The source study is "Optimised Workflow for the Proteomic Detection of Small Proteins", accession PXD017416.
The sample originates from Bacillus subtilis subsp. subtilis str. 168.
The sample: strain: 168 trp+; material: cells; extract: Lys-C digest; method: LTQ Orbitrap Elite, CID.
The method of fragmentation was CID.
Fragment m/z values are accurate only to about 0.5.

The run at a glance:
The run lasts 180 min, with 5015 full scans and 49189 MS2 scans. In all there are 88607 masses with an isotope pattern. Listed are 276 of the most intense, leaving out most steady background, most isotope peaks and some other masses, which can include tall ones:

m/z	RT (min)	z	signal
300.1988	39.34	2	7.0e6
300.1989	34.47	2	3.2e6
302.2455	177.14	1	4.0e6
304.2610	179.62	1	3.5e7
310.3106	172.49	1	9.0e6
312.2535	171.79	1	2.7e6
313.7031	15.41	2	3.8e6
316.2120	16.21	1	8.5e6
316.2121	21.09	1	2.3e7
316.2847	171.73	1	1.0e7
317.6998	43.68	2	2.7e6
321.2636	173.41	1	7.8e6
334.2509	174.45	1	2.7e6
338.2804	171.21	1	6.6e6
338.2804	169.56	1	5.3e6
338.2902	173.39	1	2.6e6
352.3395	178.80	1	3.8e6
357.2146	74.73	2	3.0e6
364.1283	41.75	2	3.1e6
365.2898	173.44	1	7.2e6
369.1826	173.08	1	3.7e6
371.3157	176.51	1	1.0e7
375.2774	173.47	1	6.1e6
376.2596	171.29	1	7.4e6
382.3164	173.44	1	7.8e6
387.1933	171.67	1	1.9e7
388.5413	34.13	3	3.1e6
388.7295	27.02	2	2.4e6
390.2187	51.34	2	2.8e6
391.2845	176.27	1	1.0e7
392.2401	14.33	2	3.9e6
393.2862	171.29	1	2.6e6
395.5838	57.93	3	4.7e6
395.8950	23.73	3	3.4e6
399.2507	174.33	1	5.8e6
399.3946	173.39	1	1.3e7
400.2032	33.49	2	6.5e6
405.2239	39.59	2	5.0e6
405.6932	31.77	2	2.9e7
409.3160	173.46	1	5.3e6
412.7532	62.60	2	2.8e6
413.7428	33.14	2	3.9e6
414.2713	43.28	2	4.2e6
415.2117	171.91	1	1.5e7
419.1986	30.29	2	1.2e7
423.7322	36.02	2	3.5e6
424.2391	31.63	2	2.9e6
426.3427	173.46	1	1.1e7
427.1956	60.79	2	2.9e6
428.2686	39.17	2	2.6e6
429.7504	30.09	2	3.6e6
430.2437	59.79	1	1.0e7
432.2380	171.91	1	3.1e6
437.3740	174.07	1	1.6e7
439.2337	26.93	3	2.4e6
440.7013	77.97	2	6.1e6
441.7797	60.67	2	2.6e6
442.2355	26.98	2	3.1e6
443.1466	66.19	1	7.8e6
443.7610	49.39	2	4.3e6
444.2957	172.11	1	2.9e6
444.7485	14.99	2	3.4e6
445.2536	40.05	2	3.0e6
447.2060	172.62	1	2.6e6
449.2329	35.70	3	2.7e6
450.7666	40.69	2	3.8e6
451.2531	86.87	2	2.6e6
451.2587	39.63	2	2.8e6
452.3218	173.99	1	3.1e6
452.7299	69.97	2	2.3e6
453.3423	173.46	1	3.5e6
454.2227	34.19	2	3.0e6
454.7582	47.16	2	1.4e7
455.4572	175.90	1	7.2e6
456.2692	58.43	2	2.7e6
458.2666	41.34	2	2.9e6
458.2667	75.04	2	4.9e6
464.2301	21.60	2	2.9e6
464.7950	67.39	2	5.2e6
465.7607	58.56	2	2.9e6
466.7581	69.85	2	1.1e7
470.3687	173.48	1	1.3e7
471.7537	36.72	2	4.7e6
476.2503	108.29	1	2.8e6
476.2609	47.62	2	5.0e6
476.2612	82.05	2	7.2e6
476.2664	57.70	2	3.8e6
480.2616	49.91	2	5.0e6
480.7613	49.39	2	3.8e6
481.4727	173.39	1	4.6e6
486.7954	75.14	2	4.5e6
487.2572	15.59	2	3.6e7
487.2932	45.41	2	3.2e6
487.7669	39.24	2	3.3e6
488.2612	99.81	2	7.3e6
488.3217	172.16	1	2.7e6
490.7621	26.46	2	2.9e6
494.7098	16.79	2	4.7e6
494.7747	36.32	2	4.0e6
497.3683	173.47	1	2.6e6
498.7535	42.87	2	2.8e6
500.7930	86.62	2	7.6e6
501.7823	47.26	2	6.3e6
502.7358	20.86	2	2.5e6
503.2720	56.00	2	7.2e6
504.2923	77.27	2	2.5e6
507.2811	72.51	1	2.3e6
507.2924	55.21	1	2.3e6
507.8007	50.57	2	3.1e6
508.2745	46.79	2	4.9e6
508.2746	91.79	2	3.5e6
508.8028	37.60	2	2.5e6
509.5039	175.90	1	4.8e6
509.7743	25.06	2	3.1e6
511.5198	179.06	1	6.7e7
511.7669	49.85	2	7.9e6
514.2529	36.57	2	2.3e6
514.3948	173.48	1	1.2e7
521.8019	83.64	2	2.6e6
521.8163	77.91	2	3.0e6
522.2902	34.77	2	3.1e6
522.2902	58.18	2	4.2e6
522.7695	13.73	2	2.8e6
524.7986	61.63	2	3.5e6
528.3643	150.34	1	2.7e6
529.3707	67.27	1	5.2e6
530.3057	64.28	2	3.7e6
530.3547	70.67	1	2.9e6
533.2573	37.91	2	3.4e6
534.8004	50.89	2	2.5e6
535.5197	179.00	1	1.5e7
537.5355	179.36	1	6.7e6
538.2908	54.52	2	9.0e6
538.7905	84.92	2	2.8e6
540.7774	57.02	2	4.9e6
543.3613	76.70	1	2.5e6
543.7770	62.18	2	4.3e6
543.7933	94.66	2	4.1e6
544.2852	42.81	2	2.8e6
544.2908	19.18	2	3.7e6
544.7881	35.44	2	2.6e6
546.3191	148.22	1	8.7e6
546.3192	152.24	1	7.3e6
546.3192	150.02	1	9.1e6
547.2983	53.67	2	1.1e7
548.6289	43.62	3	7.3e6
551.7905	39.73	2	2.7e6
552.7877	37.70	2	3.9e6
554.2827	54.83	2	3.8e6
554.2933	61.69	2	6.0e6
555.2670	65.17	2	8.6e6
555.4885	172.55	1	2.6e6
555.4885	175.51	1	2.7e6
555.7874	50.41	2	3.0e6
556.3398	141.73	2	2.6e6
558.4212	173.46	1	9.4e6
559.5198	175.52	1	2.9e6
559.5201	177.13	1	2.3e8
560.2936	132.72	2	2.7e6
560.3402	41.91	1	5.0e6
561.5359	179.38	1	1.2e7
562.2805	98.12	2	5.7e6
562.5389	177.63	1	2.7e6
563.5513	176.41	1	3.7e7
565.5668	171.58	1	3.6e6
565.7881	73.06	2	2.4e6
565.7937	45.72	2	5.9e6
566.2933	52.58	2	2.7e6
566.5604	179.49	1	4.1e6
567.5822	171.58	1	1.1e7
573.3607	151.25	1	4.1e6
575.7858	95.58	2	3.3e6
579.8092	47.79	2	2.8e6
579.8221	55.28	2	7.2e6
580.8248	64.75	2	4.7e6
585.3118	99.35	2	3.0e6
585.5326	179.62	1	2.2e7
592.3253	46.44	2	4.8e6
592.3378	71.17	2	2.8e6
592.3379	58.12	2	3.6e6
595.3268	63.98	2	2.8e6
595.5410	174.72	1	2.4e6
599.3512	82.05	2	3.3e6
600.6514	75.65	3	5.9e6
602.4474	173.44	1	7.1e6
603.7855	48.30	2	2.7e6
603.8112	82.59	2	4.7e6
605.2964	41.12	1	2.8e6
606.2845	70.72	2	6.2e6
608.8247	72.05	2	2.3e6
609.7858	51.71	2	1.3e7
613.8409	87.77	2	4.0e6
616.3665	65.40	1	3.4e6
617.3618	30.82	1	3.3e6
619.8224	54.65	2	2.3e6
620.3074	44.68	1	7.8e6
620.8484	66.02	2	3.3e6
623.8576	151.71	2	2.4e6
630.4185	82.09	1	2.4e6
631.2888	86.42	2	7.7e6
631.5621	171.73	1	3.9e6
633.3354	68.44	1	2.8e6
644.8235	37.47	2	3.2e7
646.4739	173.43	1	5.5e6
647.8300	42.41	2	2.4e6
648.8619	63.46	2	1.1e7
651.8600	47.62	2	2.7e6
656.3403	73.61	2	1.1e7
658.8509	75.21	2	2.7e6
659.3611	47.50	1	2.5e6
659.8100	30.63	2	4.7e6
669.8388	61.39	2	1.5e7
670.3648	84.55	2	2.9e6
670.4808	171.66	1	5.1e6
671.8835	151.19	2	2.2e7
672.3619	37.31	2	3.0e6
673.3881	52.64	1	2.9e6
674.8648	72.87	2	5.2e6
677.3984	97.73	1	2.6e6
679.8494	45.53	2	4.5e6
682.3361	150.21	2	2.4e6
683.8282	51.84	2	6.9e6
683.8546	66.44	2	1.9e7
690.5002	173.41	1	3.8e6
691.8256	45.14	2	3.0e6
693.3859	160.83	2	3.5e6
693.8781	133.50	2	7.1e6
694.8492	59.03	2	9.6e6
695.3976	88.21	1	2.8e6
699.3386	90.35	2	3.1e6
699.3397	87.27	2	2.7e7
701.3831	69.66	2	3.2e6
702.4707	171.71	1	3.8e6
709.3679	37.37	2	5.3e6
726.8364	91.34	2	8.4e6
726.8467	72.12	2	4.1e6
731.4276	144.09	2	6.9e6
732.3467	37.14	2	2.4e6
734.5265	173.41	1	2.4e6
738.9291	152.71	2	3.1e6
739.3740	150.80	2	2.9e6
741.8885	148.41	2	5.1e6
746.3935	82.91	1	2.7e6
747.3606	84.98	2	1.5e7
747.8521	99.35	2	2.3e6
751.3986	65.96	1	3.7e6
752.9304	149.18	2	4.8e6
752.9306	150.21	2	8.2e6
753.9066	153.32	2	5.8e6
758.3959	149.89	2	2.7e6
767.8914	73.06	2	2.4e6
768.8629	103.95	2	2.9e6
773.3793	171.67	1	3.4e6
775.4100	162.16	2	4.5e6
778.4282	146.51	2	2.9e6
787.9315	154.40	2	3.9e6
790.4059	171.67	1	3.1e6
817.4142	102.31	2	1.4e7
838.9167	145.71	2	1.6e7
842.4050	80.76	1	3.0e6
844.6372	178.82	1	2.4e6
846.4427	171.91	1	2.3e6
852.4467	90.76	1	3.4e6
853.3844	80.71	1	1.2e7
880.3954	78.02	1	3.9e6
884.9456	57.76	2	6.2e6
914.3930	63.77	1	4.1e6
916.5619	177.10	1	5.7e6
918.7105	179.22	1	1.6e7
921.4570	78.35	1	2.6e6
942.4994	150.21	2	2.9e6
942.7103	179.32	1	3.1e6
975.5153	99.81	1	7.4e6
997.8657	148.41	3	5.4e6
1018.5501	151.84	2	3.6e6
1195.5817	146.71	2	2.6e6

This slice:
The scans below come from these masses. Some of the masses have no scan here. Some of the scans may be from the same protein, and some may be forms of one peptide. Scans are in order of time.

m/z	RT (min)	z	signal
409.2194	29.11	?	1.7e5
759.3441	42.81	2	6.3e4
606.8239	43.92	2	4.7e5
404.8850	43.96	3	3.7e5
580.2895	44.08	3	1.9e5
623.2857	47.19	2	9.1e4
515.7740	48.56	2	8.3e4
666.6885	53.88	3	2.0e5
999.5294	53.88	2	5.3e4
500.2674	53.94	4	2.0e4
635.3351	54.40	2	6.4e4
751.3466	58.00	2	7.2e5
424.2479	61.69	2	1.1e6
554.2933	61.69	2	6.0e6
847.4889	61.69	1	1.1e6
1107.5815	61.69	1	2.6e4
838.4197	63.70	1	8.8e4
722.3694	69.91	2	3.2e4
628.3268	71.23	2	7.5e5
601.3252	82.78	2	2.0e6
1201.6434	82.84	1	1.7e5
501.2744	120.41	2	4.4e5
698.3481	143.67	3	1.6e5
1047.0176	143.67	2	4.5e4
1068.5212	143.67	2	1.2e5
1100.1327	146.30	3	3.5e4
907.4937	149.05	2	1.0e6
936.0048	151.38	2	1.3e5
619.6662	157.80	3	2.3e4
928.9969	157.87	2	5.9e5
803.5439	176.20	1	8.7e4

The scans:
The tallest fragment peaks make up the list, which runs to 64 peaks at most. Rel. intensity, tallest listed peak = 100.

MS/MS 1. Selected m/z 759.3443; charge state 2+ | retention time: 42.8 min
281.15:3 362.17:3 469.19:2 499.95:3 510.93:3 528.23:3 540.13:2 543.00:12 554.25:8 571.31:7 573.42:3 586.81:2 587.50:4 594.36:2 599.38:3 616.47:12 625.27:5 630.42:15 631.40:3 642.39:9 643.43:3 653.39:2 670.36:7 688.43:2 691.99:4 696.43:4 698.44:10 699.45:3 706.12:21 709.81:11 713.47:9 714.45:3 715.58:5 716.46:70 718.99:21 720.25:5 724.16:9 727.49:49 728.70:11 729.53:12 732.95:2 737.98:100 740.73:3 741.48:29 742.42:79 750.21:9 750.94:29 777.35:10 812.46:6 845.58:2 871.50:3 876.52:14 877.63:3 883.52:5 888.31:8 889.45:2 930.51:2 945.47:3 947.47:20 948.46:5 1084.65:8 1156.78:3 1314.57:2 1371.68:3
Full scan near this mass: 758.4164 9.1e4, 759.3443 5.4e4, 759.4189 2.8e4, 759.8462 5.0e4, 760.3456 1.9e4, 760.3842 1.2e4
Ranked matches:
* (+43.01)-GGEFHAVM(+15.99)GPNGTGK: likely, 70%
* none of these: unlikely, 30%
From: Vegetative protein 296 (sufC, P80866), if the peptide is right
Ion assignments: 741.48 (b7+), 947.47 (y10+), 630.42 (y7+), 876.52 (y9+), 616.47 (y12++), 543.00 (y11++), 709.81 (y14++), 777.35 (y8+), 642.39 (b6+), 750.21 (precursor-H2O++), 713.47 (a7+), 554.25 (b5-NH3+), 888.31 (b8+), 1084.65 (y11+), 571.31 (b5+), 948.46 (y10+ iso1), 573.42 (y6+), 362.17 (y4+), 631.40 (y7+ iso1), 877.63 (y9+ iso1), 1371.68 (b14+), 945.47 (b9+), 643.43 (b6+ iso1), 1314.57 (b13+), 930.51 (y10-NH3+), 889.45 (b8+ iso1)

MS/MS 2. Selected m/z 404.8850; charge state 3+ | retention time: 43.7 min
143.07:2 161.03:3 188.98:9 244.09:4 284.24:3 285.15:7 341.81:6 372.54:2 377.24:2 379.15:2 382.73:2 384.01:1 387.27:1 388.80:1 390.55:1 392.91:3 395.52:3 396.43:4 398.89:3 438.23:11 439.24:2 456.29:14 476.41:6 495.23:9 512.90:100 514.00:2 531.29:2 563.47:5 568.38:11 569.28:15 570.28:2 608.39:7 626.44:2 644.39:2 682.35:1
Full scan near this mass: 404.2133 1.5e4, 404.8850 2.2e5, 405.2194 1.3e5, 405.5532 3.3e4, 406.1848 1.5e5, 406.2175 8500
Ranked matches:
* STLSAAIMGHPK: confident, 99%
From: Vegetative protein 296 (sufC, P80866)
Ion assignments: 512.90 (y10++), 569.28 (y5+), 456.29 (y9++), 438.23 (y4+), 188.98 (b2+), 341.81 (y6++), 563.47 (y11++), 244.09 (y2+), 284.24 (b3-H2O+), 161.03 (a2+), 377.24 (y7++), 570.28 (y5+ iso1), 379.15 (b8-H2O++), 439.24 (y4+ iso1), 531.29 (b6+), 644.39 (b7+), 682.35 (y6+)

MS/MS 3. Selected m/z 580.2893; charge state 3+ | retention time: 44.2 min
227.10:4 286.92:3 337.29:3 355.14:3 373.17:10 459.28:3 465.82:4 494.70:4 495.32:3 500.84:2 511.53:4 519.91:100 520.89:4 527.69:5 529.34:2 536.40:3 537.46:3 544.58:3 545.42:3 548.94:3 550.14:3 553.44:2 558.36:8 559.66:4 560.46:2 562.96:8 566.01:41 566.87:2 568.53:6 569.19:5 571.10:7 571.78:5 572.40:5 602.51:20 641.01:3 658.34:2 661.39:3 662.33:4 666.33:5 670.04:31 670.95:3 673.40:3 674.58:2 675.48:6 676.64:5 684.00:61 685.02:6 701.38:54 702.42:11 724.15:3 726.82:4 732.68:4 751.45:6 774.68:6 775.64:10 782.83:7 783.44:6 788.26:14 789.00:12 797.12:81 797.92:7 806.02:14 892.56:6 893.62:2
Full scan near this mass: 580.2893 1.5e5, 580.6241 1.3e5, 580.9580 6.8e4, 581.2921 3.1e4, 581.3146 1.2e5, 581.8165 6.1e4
Ranked matches:
* (+43.01)-SRTALEMRTNYPEK: probable, 85%
* none of these: unlikely, 15%
From: Large ribosomal subunit protein uL13 (rplM, P70974)
Ion assignments: 519.91 (y8++), 797.12 (b13++), 684.00 (b11++), 701.38 (b6+), 602.51 (b10++), 788.26 (b13-H2O++ or b13-NH3++), 702.42 (b6+ iso1), 373.17 (y3+), 751.45 (y6+), 572.40 (b5+), 459.28 (b4+)

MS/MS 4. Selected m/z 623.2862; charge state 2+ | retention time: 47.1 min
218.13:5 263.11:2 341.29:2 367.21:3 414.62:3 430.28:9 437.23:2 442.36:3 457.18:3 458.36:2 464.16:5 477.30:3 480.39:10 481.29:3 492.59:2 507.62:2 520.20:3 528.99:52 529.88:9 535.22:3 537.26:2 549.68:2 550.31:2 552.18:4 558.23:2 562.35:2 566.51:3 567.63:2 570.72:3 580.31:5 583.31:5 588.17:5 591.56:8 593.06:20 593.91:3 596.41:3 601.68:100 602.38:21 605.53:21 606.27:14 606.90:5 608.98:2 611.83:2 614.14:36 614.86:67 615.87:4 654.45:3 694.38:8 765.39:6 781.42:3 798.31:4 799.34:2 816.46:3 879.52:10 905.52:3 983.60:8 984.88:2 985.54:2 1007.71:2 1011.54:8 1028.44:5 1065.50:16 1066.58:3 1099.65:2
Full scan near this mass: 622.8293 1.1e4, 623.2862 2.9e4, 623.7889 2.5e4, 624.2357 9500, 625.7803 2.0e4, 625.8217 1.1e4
Ranked matches:
* (+43.01)-HWNATYPDAK: probable, 90%
From: Uncharacterized protein YusU (yusU, O32187)
Ion assignments: 614.14 (precursor-H2O++), 1065.50 (y9+), 879.52 (y8+), 430.28 (y4+), 694.38 (y6+), 765.39 (y7+), 218.13 (y2+), 464.16 (b3-NH3+), 1028.44 (b8+), 798.31 (b6-H2O+), 552.18 (b4+), 535.22 (b4-NH3+), 816.46 (b6+), 367.21 (b2+), 1066.58 (y9+ iso1)

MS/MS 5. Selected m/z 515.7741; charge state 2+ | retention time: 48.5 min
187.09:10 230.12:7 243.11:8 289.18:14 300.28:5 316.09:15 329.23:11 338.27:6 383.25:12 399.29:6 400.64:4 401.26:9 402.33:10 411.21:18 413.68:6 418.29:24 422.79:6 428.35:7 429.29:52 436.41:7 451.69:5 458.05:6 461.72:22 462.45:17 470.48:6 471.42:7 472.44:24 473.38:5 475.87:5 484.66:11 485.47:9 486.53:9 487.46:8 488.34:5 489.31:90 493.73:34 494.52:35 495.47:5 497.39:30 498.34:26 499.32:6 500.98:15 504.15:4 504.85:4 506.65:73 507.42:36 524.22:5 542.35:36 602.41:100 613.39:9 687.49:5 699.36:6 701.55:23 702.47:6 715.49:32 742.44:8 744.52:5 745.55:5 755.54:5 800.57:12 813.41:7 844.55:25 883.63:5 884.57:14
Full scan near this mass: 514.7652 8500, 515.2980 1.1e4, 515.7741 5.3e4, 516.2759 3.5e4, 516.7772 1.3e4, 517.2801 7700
Ranked matches:
* ADELIAEAAK: confident, 99%
From: 2',3'-cyclic-nucleotide 2'-phosphodiesterase (ymdB, O31775)
Ion assignments: 602.41 (y6+), 489.31 (y5+), 506.65 (precursor-H2O++), 429.29 (b4+), 542.35 (b5+), 715.49 (y7+), 844.55 (y8+), 418.29 (y4+), 411.21 (b4-H2O+), 316.09 (b3+), 289.18 (y3+), 884.57 (b9+), 187.09 (b2+), 613.39 (b6+), 401.26 (a4+ or y4-NH3+), 742.44 (b7+), 813.41 (b8+), 422.79 (y8++)

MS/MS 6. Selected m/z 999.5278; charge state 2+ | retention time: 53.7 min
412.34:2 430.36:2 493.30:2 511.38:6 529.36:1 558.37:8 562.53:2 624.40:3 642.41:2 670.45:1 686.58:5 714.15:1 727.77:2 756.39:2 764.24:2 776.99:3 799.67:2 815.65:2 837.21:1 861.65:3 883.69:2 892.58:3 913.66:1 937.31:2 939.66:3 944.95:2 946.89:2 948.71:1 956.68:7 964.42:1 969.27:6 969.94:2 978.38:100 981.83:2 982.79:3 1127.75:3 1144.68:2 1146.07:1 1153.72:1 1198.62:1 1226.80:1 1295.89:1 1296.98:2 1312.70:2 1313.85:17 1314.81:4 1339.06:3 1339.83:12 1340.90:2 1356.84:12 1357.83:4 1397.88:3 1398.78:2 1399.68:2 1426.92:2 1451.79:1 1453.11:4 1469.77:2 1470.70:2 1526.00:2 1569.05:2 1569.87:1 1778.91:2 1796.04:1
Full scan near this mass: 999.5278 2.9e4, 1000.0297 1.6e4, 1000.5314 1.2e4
Ranked matches:
* TASGIVLPDSAK(+43.01)EKPQEGK: probable, 85%
* none of these: unlikely, 15%
From: Co-chaperonin GroES (groES, P28599)
Ion assignments: 1356.84 (y12+), 1339.83 (y12-NH3+), 558.37 (y5+), 511.38 (b6-H2O+), 686.58 (y6+), 1357.83 (y12+ iso1), 624.40 (b7-H2O+), 1127.75 (y10-NH3+), 412.34 (b5-H2O+), 1469.77 (y13+), 1340.90 (y12-NH3+ iso1)

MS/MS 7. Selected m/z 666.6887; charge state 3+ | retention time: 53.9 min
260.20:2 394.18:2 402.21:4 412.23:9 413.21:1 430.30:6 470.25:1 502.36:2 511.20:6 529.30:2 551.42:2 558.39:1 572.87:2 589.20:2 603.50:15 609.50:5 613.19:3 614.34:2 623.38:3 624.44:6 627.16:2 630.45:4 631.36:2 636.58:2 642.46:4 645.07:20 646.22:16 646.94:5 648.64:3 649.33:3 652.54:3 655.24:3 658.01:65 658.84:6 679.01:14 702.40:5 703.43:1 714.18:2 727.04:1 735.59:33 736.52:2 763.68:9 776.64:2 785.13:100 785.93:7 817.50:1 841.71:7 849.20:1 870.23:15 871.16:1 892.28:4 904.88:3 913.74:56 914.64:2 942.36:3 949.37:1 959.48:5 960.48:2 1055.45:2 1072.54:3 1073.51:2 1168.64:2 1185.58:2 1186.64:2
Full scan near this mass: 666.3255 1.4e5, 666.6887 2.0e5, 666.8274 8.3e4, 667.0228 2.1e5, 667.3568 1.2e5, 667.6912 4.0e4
Ranked matches:
* TASGIVLPDSAK(+43.01)EKPQEGK: possible, 55%
* TASGIVLPDSAKEK(+43.01)PQEGK: unlikely, 20%
* none of these: unlikely, 25%
The peaks do not settle the modification site.
From: Co-chaperonin GroES (groES, P28599), if the peptide is right
Ion assignments (top candidate): 785.13 (y14++), 913.74 (y17++), 735.59 (y13++), 870.23 (y16++), 603.50 (y17-H2O+++), 679.01 (y12++), 412.23 (b5-H2O+), 841.71 (y15++), 430.30 (b5+), 624.44 (b7-H2O+), 511.20 (b6-H2O+), 642.46 (b7+), 630.45 (y11++), 572.87 (y10++), 260.20 (b3+), 413.21 (b5-H2O+ iso1)

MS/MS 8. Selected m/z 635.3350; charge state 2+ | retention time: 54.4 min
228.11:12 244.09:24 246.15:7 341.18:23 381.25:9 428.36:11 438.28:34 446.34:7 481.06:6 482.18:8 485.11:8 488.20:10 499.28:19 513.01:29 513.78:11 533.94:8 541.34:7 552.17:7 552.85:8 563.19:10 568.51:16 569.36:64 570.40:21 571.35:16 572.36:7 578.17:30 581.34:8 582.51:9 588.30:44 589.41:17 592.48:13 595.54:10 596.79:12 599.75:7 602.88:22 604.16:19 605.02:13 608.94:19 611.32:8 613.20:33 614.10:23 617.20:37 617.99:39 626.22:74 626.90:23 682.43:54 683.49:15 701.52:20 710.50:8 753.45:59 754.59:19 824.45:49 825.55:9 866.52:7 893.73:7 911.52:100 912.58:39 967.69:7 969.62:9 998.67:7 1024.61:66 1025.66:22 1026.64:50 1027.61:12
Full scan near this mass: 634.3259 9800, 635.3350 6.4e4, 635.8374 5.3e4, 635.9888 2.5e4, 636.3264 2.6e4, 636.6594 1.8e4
Against scan 2, this peptide measures about 57.02 Da heavier. Shared peaks include scan 2's y2+, y4+, y5+, y6+ and y10++. Shifted by that mass: scan 2's b2+ to 246.15, b6+ to 588.30, b7+ to 701.52.
Ranked matches:
* (+57.02)-STLSAAIMGHPK: possible, 60%
* none of these: possible, 40%
From: Vegetative protein 296 (sufC, P80866), if the peptide is right
Ion assignments: 911.52 (y9+), 626.22 (precursor-H2O++), 1024.61 (y10+), 569.36 (y5+), 753.45 (y7+), 682.43 (y6+), 1026.64 (b10+), 824.45 (y8+), 588.30 (b6+), 912.58 (y9+ iso1), 438.28 (y4+), 513.01 (y10++), 244.09 (y2+), 341.18 (b3-H2O+), 1025.66 (y10+ iso1), 570.40 (y5+ iso1), 701.52 (b7+), 754.59 (y7+ iso1), 499.28 (b5-H2O+), 589.41 (b6+ iso1), 683.49 (y6+ iso1), 1027.61 (b10+ iso1), 228.11 (b2-H2O+), 825.55 (y8+ iso1), 381.25 (y3+), 446.34 (b4+), 246.15 (b2+), 998.67 (a10+), 552.17 (y5-NH3+)

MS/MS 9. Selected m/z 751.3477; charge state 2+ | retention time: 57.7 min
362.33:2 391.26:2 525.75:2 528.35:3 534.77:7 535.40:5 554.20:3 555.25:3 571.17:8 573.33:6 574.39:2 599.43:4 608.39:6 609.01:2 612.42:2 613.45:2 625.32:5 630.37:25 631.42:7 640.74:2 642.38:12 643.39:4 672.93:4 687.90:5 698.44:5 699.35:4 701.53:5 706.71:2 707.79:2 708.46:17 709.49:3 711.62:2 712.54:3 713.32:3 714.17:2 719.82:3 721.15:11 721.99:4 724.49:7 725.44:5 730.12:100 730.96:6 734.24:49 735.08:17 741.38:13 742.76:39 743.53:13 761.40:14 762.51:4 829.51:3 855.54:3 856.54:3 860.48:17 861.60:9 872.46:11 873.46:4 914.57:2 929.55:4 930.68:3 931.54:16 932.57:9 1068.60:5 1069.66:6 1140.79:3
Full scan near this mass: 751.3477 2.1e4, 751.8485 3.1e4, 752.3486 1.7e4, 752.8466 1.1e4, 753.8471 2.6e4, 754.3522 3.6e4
Ranked matches:
* (+43.01)-GGEFHAVMGPNGTGK: probable, 85%
* none of these: unlikely, 15%
From: Vegetative protein 296 (sufC, P80866)
Ion assignments: 742.76 (precursor-H2O++), 630.37 (y7+), 860.48 (y9+), 931.54 (y10+), 761.40 (y8+), 741.38 (b7+), 642.38 (b6+), 872.46 (b8+), 932.57 (y10+ iso1), 861.60 (y9+ iso1), 571.17 (b5+), 534.77 (y11++), 631.42 (y7+ iso1), 608.39 (y12++), 573.33 (y6+), 1068.60 (y11+), 672.93 (y13++), 762.51 (y8+ iso1), 873.46 (b8+ iso1), 643.39 (b6+ iso1), 929.55 (b9+), 930.68 (b9+ iso1), 362.33 (y4+), 914.57 (y10-NH3+), 612.42 (y7-H2O+), 574.39 (y6+ iso1)

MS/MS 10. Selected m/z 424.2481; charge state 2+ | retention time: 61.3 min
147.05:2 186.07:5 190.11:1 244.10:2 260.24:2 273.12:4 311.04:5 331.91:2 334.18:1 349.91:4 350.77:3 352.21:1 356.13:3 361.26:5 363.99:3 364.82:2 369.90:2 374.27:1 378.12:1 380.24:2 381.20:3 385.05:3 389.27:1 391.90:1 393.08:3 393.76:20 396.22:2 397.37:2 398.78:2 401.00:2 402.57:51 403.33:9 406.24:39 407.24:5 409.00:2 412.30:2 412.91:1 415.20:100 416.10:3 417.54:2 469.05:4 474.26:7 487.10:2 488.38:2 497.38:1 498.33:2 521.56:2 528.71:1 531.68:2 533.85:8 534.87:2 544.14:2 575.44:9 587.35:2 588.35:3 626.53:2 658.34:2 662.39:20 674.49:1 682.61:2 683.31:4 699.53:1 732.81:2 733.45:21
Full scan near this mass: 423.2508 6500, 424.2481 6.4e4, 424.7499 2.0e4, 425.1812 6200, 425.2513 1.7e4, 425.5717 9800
Ranked matches:
* (+43.01)-AASTLTIK: probable, 85%
* none of these: unlikely, 15%
From: Vegetative protein 296 (sufC, P80866)
Ion assignments: 415.20 (precursor-H2O++), 733.45 (y7+), 662.39 (y6+), 575.44 (y5+), 474.26 (y4+), 361.26 (y3+), 186.07 (b2+), 273.12 (b3+), 683.31 (b7-H2O+), 356.13 (b4-H2O+), 588.35 (b6+), 147.05 (y1+)

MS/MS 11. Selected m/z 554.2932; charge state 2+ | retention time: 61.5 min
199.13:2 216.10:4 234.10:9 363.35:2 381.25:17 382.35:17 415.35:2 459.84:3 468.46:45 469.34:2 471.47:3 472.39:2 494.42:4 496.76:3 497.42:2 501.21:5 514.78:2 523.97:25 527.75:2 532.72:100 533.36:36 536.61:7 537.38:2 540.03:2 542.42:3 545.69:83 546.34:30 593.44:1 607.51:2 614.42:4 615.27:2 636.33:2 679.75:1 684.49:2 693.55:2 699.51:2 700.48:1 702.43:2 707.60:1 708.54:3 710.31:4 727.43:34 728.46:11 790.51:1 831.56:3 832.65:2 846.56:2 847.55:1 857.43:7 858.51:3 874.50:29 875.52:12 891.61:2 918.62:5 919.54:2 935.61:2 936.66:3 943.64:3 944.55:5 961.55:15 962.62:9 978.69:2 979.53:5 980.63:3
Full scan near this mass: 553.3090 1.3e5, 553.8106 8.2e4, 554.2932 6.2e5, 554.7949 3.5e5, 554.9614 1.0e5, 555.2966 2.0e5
Ranked matches:
* (+43.01)-EGDRIIFSK: probable, 90%
From: Co-chaperonin GroES (groES, P28599)
Ion assignments: 545.69 (precursor-H2O++), 468.46 (y8++), 727.43 (b6+), 874.50 (b7+), 382.35 (y6++), 381.25 (y3+), 961.55 (b8+), 875.52 (b7+ iso1), 728.46 (b6+ iso1), 962.62 (b8+ iso1), 234.10 (y2+), 857.43 (b7-NH3+), 501.21 (b4+), 918.62 (y8-NH3+), 944.55 (b8-NH3+), 614.42 (b5+), 710.31 (b6-NH3+), 494.42 (y4+), 216.10 (y2-H2O+), 858.51 (b7-NH3+ iso1), 943.64 (b8-H2O+), 935.61 (y8+), 699.51 (a6+), 607.51 (y5+), 615.27 (b5+ iso1), 363.35 (y3-H2O+), 919.54 (y8-NH3+ iso1)

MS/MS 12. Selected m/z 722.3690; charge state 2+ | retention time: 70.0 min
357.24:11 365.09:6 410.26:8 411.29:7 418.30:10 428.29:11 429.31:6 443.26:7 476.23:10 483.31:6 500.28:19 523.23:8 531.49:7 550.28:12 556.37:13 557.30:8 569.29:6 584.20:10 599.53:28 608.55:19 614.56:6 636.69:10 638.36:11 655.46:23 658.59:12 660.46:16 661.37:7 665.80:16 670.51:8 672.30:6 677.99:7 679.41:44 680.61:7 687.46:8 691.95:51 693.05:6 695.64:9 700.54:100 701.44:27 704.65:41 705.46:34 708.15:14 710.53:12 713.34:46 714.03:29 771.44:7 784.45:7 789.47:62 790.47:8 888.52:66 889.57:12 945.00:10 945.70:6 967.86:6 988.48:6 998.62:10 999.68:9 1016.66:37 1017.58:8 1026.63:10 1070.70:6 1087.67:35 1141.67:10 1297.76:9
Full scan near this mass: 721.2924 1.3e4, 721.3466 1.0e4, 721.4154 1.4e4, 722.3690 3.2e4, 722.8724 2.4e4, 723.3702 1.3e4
Ranked matches:
* IDQAQVEELDGVK: confident, 99%
From: PTS system sucrose-specific EIIBC component (sacP, P05306)
Ion assignments: 888.52 (y8+), 789.47 (y7+), 713.34 (precursor-H2O++), 1016.66 (y9+), 1087.67 (y10+), 599.53 (y11-H2O++), 655.46 (b6+), 608.55 (y11++), 660.46 (y6+), 556.37 (b5+), 889.57 (y8+ iso1), 428.29 (b4+), 357.24 (b3+), 638.36 (b6-NH3+), 1141.67 (b10+), 1026.63 (b9+), 998.62 (y9-H2O+ or a9+), 418.30 (y4+), 1297.76 (b12+), 790.47 (y7+ iso1), 1017.58 (y9+ iso1), 410.26 (b4-H2O+), 531.49 (y5+), 784.45 (b7+), 661.37 (y6+ iso1), 771.44 (y7-H2O+), 1070.70 (y10-NH3+)

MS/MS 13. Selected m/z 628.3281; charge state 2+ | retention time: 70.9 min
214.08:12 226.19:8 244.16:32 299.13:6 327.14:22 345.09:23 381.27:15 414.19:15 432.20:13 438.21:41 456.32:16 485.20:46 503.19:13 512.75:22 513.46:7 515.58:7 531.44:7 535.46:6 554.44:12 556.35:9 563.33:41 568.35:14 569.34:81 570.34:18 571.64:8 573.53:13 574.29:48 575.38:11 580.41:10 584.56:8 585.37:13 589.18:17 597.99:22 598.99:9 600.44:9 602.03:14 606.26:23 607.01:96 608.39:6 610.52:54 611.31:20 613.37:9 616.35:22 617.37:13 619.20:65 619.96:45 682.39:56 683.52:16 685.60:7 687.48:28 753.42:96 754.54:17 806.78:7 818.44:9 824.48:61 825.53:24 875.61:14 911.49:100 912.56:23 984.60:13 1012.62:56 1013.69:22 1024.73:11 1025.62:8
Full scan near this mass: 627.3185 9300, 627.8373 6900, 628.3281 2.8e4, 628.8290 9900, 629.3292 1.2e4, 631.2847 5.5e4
Against scan 2, the neutral mass is about 43.01 Da heavier. The peaks in common include that scan's y2+, y4+, y5+, y6+, y9++, y10++ and y11++. Moved by the same mass: that scan's b6+ to 574.29, b7+ to 687.48.
Ranked matches:
* (+43.01)-STLSAAIMGHPK: probable, 90%
From: Vegetative protein 296 (sufC, P80866)
Ion assignments: 911.49 (y9+), 753.42 (y7+), 569.34 (y5+), 619.20 (precursor-H2O++), 824.48 (y8+), 682.39 (y6+), 1012.62 (b10+), 574.29 (b6+), 485.20 (b5-H2O+), 438.21 (y4+), 563.33 (y11++), 244.16 (y2+), 687.48 (b7+), 825.53 (y8+ iso1), 345.09 (b3+), 912.56 (y9+ iso1), 1013.69 (b10+ iso1), 512.75 (y10++), 327.14 (b3-H2O+), 570.34 (y5+ iso1), 754.54 (y7+ iso1), 683.52 (y6+ iso1), 456.32 (y9++), 414.19 (b4-H2O+), 381.27 (y3+), 503.19 (b5+), 432.20 (b4+), 214.08 (b2-H2O+), 575.38 (b6+ iso1), 556.35 (b6-H2O+), 818.44 (b8+), 226.19 (y2-H2O+)

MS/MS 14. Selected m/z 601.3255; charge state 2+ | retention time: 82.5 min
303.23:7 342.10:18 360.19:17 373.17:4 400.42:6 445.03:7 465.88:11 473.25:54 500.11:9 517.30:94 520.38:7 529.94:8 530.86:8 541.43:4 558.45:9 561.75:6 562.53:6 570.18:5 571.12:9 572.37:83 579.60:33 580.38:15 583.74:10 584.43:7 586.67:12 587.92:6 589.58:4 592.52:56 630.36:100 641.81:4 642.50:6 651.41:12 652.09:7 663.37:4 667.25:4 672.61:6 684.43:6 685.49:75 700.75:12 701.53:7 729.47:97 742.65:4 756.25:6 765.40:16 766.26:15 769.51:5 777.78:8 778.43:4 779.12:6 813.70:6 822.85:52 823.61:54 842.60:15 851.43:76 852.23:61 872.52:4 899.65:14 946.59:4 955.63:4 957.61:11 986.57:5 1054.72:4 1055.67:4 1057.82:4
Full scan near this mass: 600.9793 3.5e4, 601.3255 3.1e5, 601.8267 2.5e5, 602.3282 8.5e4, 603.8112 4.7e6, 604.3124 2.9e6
Ranked matches:
* (+43.01)-TASGIVLPDSAK: probable, 90%
From: Co-chaperonin GroES (groES, P28599)
Ion assignments: 630.36 (y6+), 729.47 (y7+), 517.30 (y5+), 572.37 (b6+), 685.49 (b7+), 592.52 (precursor-H2O++), 473.25 (b5+), 342.10 (b4-H2O+), 360.19 (b4+), 842.60 (y8+), 899.65 (y9+), 303.23 (b3+), 986.57 (y10+)

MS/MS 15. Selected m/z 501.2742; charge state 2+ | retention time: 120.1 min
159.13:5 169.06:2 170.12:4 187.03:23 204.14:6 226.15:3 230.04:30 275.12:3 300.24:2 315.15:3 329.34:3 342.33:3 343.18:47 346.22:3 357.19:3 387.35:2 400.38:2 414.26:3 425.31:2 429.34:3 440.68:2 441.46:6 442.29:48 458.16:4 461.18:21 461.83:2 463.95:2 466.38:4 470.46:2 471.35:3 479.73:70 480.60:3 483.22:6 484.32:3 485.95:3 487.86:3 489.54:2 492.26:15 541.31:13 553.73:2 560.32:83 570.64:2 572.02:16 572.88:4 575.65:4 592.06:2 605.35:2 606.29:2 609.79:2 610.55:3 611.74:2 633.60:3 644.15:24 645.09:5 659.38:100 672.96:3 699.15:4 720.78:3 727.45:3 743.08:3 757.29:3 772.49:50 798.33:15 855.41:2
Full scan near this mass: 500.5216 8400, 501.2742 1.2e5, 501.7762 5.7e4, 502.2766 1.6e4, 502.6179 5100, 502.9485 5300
Ranked matches:
* (+43.01)-WLVVDAAGK: probable, 90%
From: Large ribosomal subunit protein uL13 (rplM, P70974)
Ion assignments: 659.38 (y7+), 560.32 (y6+), 772.49 (y8+), 442.29 (b3+), 343.18 (b2+), 230.04 (b1+), 187.03 (y2-NH3+), 461.18 (y5+), 798.33 (b7+), 492.26 (precursor-H2O++), 541.31 (b4+), 204.14 (y2+), 159.13 (imm(W)), 727.45 (b6+), 414.26 (a3+), 346.22 (y4+), 315.15 (a2+), 275.12 (y3+), 855.41 (b8+)

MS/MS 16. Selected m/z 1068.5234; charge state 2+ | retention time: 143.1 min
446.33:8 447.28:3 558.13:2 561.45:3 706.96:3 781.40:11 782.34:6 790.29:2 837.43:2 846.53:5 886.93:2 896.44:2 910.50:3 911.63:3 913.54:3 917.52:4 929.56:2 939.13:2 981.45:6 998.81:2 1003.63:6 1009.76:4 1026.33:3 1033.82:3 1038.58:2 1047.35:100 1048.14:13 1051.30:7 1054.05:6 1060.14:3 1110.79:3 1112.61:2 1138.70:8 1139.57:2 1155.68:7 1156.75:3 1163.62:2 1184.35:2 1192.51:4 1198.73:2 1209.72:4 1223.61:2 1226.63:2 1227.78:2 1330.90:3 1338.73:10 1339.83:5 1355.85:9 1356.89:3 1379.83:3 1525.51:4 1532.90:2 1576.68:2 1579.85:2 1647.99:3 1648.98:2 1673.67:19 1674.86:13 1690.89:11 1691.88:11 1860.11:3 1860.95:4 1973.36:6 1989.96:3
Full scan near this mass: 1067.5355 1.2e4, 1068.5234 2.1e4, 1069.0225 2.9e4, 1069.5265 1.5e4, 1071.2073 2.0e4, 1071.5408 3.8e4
Ranked matches:
* (+43.01)-SGGAELAQRLEAEGYDWIK: probable, 85%
* none of these: unlikely, 15%
From: Vegetative protein 296 (sufC, P80866)
Ion assignments: 1673.67 (b16-NH3+), 1674.86 (b16-NH3+ iso1), 1690.89 (b16+), 781.40 (y6+), 1338.73 (b13-NH3+), 1355.85 (b13+), 446.33 (y3+), 1138.70 (b11-NH3+), 1155.68 (b11+), 782.34 (y6+ iso1), 981.45 (y8+), 1003.63 (y18++), 1339.83 (b13-NH3+ iso1), 1209.72 (b12-NH3+), 1156.75 (b11+ iso1), 1379.83 (y11+), 447.28 (y3+ iso1), 913.54 (b9+), 1989.96 (b18+), 561.45 (y4+), 1356.89 (b13+ iso1), 910.50 (y7+), 1226.63 (b12+), 1227.78 (b12+ iso1), 1198.73 (a12+), 896.44 (b9-NH3+), 1223.61 (y10+), 558.13 (b6+), 1139.57 (b11-NH3+ iso1)

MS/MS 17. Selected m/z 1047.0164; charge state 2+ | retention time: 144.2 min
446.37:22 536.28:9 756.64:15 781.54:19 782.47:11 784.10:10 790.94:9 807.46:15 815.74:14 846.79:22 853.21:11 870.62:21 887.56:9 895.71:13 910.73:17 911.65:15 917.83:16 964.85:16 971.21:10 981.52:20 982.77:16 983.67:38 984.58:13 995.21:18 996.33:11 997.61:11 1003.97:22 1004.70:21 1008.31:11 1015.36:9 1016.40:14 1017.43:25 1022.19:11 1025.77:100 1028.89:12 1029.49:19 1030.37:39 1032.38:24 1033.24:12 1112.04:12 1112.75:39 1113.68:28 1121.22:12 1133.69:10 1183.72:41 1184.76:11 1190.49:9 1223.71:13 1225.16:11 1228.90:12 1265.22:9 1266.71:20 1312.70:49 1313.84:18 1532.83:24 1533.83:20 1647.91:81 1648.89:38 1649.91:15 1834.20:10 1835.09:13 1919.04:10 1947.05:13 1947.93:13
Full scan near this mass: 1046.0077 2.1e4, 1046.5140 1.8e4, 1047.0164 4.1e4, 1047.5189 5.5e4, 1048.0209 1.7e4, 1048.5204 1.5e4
Compared with scan 16, this peptide measures about 43.01 Da lighter. Recurring here: scan 16's y3+, y6+, y8+ and y10+. Moved by the same mass: scan 16's b9+ to 870.62, b11+ to 1112.75, b12+ to 1183.72, b13+ to 1312.70, b16+ to 1647.91.
Ranked matches:
* SGGAELAQRLEAEGYDWIK: confident, 99%
From: Vegetative protein 296 (sufC, P80866)
Ion assignments: 1647.91 (b16+), 1312.70 (b13+), 1183.72 (b12+), 1112.75 (b11+), 983.67 (b10+), 1648.89 (b16+ iso1), 1113.68 (b11+ iso1), 1532.83 (b15+), 846.79 (y14++), 446.37 (y3+), 870.62 (b9+), 981.52 (y8+), 1533.83 (b15+ iso1), 781.54 (y6+), 1313.84 (b13+ iso1), 1223.71 (y10+), 1947.05 (b18+), 984.58 (b10+ iso1), 1947.93 (b18+ iso1), 1184.76 (b12+ iso1), 782.47 (y6+ iso1), 1919.04 (a18+)

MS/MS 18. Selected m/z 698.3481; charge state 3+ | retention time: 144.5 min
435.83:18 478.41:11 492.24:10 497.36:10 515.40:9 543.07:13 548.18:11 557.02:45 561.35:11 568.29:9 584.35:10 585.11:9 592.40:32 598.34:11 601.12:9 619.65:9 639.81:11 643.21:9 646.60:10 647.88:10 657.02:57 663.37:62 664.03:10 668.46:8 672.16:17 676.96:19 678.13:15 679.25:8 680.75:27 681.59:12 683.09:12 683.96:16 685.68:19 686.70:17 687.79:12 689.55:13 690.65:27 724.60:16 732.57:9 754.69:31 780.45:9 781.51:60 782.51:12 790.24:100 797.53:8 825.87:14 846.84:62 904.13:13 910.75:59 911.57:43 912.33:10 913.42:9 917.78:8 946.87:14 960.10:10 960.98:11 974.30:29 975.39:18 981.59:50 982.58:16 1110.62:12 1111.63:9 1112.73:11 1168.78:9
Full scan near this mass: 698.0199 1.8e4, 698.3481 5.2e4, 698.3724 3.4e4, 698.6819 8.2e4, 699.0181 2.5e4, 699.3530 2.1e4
The same neutral mass as scan 17, at another charge and at about the same time. Recurring here: scan 17's b11+, y6+, y8+ and y14++.
Ranked matches:
* SGGAELAQRLEAEGYDWIK: confident, 99%
From: Vegetative protein 296 (sufC, P80866)
Ion assignments: 790.24 (y13++), 846.84 (y14++), 781.51 (y6+), 910.75 (y7+), 657.02 (b13++), 981.59 (y8+), 557.02 (b11++), 911.57 (y7+ iso1), 592.40 (b12++), 754.69 (y12++), 974.30 (b18++), 690.65 (y11++), 685.68 (b14++), 435.83 (b9++), 982.58 (y8+ iso1), 724.60 (y5+), 946.87 (y16++), 782.51 (y6+ iso1), 1110.62 (y9+), 561.35 (y4+), 1112.73 (b11+), 515.40 (b6+), 1111.63 (y9+ iso1), 917.78 (b17++)

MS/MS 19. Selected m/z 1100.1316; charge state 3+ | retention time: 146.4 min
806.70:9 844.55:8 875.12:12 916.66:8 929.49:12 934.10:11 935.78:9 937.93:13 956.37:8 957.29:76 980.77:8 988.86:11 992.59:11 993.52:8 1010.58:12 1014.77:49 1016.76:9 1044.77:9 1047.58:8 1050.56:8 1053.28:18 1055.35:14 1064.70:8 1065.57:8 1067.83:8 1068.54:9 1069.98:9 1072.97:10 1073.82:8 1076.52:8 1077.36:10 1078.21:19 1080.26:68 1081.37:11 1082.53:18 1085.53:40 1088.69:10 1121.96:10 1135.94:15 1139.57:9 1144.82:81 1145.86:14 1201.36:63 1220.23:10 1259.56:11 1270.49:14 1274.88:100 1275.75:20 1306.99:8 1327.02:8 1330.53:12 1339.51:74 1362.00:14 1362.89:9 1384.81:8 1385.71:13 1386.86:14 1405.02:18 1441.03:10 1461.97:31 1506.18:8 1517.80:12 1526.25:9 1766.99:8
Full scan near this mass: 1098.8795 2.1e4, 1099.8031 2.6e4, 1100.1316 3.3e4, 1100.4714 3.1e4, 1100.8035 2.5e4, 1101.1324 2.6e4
Ranked matches:
* MDENMEFLEMDPEMAQ(+0.98)RYLNEGFSGGEK: possible, 45%
* MDENMEFLEMDPEMAQRYLN(+0.98)EGFSGGEK: unlikely, 25%
* none of these: unlikely, 30%
The peaks do not settle the modification site.
From: Vegetative protein 296 (sufC, P80866), if the peptide is right
Ion assignments (top candidate): 1274.88 (y22++), 1144.82 (y20++), 957.29 (y17++), 1339.51 (y23++), 1080.26 (y19++), 1201.36 (y21++), 1014.77 (y18++), 1461.97 (y25++), 1270.49 (b10+), 1386.86 (b11+ iso1), 1385.71 (b11+), 1010.58 (b8+), 992.59 (b8-H2O+), 1139.57 (b9+), 844.55 (y15++)

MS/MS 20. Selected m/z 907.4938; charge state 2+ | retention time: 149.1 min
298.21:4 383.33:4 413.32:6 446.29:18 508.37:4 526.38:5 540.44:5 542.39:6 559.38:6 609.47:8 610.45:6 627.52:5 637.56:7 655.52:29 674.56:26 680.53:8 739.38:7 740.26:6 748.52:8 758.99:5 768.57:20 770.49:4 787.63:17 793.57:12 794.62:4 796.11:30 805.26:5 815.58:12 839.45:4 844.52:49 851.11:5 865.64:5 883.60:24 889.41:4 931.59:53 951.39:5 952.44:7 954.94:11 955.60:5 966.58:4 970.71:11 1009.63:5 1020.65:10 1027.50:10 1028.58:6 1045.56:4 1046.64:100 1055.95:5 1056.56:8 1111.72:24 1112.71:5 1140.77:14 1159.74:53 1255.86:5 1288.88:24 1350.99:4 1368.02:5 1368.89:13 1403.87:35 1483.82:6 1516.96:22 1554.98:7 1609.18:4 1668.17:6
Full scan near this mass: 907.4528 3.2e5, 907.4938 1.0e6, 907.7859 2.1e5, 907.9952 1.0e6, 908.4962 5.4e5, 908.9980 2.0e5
Ranked matches:
* IAILDEIDSGLDIDALK: confident, 99%
From: Vegetative protein 296 (sufC, P80866)
Ion assignments: 1046.64 (y10+), 1159.74 (y11+), 931.59 (y9+), 844.52 (y8+), 1403.87 (y13+), 655.52 (b6+), 674.56 (y6+), 1288.88 (y12+), 883.60 (b8+), 1516.96 (y14+), 768.57 (b7+), 446.29 (y4+), 787.63 (y7+), 1140.77 (b11+), 1368.89 (b13+), 815.58 (y15++), 970.71 (b9+), 1554.98 (b15+), 637.56 (b6-H2O+), 1483.82 (b14+), 542.39 (y5-NH3+), 559.38 (y5+), 526.38 (b5+), 851.11 (y16++), 758.99 (y14++), 865.64 (b8-H2O+), 1009.63 (b10-H2O+), 627.52 (a6+), 1255.86 (b12+), 298.21 (b3+), 770.49 (y7-NH3+), 1350.99 (b13-H2O+), 508.37 (b5-H2O+)

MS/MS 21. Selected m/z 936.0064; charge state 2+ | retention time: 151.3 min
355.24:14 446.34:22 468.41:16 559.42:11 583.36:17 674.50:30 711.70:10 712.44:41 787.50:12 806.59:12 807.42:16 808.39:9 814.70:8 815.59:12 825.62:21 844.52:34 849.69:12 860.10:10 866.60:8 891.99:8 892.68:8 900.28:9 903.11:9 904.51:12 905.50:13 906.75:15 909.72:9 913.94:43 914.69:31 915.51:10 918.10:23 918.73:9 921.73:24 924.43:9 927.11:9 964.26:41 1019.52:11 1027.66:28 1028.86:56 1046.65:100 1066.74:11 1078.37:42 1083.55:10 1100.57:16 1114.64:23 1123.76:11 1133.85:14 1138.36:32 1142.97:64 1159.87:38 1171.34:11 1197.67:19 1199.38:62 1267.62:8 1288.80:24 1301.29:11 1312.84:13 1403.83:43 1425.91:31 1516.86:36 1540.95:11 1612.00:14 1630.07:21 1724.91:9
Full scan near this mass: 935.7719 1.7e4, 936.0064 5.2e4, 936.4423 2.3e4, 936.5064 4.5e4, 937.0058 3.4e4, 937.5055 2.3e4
Against scan 20, the neutral mass is about 57.03 Da heavier. The peaks in common include that scan's y7+, y8+, y10+, y11+, y12+, y13+, y14+ and y15++. Shifted by that mass: that scan's b3+ to 355.24, b5+ to 583.36, b6+ to 712.44, b7+ to 825.62, b9+ to 1027.66.
Ranked matches:
* (+57.02)-IAILDEIDSGLDIDALK: likely, 70%
* none of these: unlikely, 30%
From: Vegetative protein 296 (sufC, P80866), if the peptide is right
Ion assignments: 1046.65 (y10+), 1403.83 (y13+), 712.44 (b6+), 1159.87 (y11+), 1516.86 (y14+), 844.52 (y8+), 1425.91 (b13+), 674.50 (y6+), 1027.66 (b9+), 1288.80 (y12+), 446.34 (y4+), 1630.07 (y15+), 825.62 (b7+), 1197.67 (b11+), 583.36 (b5+), 468.41 (b4+), 355.24 (b3+), 1612.00 (b15+ or y15-H2O+), 1312.84 (b12+), 815.59 (y15++), 787.50 (y7+), 559.42 (y5+), 1540.95 (b14+), 1066.74 (b10-H2O+), 1724.91 (b16+), 927.11 (precursor-H2O++)

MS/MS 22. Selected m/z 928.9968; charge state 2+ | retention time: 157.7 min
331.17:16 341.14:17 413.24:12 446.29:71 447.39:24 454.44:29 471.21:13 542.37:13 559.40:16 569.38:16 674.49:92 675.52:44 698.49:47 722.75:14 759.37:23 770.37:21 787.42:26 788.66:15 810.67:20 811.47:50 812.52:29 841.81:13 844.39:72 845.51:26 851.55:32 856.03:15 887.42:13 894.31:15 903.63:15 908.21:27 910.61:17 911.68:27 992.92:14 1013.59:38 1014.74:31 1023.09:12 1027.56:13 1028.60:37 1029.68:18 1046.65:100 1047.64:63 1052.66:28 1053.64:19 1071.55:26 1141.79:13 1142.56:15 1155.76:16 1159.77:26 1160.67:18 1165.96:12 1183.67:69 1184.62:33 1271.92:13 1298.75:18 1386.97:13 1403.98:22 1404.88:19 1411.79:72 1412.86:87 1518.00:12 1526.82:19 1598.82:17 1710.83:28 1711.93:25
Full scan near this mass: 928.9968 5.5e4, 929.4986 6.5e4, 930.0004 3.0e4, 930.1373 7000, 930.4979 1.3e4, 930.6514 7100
Against scan 20, the neutral mass is about 43.01 Da heavier. The peaks in common include scan 20's y4+, y5+, y6+, y7+, y8+, y10+, y11+ and y13+. Shifted by that mass: scan 20's b3+ to 341.14, b5+ to 569.38, b6+ to 698.49, b7+ to 811.47, b9+ to 1013.59.
Ranked matches:
* (+43.01)-IAILDEIDSGLDIDALK: probable, 90%
From: Vegetative protein 296 (sufC, P80866)
Ion assignments: 1046.65 (y10+), 674.49 (y6+), 1411.79 (b13+), 844.39 (y8+), 446.29 (y4+), 1183.67 (b11+), 1047.64 (y10+ iso1), 811.47 (b7+), 698.49 (b6+), 675.52 (y6+ iso1), 1013.59 (b9+), 1184.62 (b11+ iso1), 454.44 (b4+), 812.52 (b7+ iso1), 1052.66 (b10-H2O+), 1710.83 (b16+), 845.51 (y8+ iso1), 1159.77 (y11+), 787.42 (y7+), 1711.93 (b16+ iso1), 447.39 (y4+ iso1), 1403.98 (y13+), 1404.88 (y13+ iso1), 1053.64 (b10-H2O+ iso1), 1526.82 (b14+), 1298.75 (b12+), 1160.67 (y11+ iso1), 341.14 (b3+), 569.38 (b5+), 559.40 (y5+), 331.17 (y3+), 1142.56 (y11-NH3+), 542.37 (y5-NH3+)

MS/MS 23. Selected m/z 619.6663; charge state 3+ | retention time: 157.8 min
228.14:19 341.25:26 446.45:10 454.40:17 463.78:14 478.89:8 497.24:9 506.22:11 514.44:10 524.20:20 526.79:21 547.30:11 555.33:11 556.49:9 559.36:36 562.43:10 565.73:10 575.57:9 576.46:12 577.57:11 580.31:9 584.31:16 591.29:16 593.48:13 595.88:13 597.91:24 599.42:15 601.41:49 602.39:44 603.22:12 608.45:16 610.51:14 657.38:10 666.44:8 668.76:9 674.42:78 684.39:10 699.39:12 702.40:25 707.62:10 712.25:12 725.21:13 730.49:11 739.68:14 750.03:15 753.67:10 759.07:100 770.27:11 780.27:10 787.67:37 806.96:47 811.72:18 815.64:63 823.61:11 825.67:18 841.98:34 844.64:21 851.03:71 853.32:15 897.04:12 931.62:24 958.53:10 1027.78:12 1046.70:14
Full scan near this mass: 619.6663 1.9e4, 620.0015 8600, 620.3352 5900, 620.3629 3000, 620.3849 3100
The same neutral mass as scan 22, in a different charge state and at about the same time. Recurring here: that scan's b4+, b7+, y4+, y5+, y6+, y7+, y8+ and y10+.
Ranked matches:
* (+43.01)-IAILDEIDSGLDIDALK: likely, 75%
* none of these: unlikely, 25%
From: Vegetative protein 296 (sufC, P80866), if the peptide is right
Ion assignments: 759.07 (y14++), 674.42 (y6+), 851.03 (y16++), 815.64 (y15++), 787.67 (y7+), 559.36 (y5+), 341.25 (b3+), 702.40 (y13++), 931.62 (y9+), 844.64 (y8+), 524.20 (y10++), 228.14 (b2+), 811.72 (b7+), 454.40 (b4+), 1046.70 (y10+), 463.78 (b8++), 446.45 (y4+), 580.31 (y11++)

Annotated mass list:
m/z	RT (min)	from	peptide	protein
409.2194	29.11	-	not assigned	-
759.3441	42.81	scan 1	(+43.01)-GGEFHAVM(+15.99)GPNGTGK (uncertain)	sufC, if the peptide is right
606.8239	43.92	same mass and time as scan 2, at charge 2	STLSAAIMGHPK	sufC
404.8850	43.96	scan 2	STLSAAIMGHPK	sufC
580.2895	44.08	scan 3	(+43.01)-SRTALEMRTNYPEK	rplM
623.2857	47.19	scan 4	(+43.01)-HWNATYPDAK	yusU
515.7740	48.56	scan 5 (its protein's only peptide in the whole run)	ADELIAEAAK	ymdB (rests on one peptide)
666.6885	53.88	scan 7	TASGIVLPDSAK(+43.01)EKPQEGK (uncertain)	groES, if the peptide is right
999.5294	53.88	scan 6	TASGIVLPDSAK(+43.01)EKPQEGK	groES
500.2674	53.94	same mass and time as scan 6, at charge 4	TASGIVLPDSAK(+43.01)EKPQEGK	groES
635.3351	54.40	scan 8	(+57.02)-STLSAAIMGHPK (uncertain)	sufC, if the peptide is right
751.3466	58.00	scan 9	(+43.01)-GGEFHAVMGPNGTGK	sufC
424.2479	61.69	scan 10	(+43.01)-AASTLTIK	sufC
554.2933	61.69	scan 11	(+43.01)-EGDRIIFSK	groES
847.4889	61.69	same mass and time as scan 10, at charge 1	(+43.01)-AASTLTIK	sufC
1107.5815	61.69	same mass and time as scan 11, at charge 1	(+43.01)-EGDRIIFSK	groES
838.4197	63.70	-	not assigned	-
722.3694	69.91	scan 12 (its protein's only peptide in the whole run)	IDQAQVEELDGVK	sacP (rests on one peptide)
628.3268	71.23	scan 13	(+43.01)-STLSAAIMGHPK	sufC
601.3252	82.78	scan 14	(+43.01)-TASGIVLPDSAK	groES
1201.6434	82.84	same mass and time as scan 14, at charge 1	(+43.01)-TASGIVLPDSAK	groES
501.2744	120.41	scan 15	(+43.01)-WLVVDAAGK	rplM
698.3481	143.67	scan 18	SGGAELAQRLEAEGYDWIK	sufC
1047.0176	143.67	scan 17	SGGAELAQRLEAEGYDWIK	sufC
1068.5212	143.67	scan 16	(+43.01)-SGGAELAQRLEAEGYDWIK	sufC
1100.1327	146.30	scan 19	MDENMEFLEMDPEMAQ(+0.98)RYLNEGFSGGEK (only a guess)	sufC, if the peptide is right
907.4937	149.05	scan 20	IAILDEIDSGLDIDALK	sufC
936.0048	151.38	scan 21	(+57.02)-IAILDEIDSGLDIDALK (uncertain)	sufC, if the peptide is right
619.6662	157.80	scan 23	(+43.01)-IAILDEIDSGLDIDALK (uncertain)	sufC, if the peptide is right
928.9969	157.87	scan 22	(+43.01)-IAILDEIDSGLDIDALK	sufC
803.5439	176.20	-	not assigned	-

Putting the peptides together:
- Scans 2, 9, 10, 13, 16, 17, 18, 20 and 22: 5 peptides of Vegetative protein 296 (sufC, P80866). These scans cover residues 2-9, 30-56, 168-184 and 229-247 of its 261 residues. Scans 1, 8, 19, 21 and 23 may belong here too.
- Scans 3 and 15: 2 peptides of Large ribosomal subunit protein uL13 (rplM, P70974). These scans cover residues 16-24 and 87-100 of its 145 residues.
- Scans 6, 11 and 14: 3 peptides of Co-chaperonin GroES (groES, P28599). These scans cover residues 20-38 and 60-68 of its 94 residues. Scan 7 may belong here too.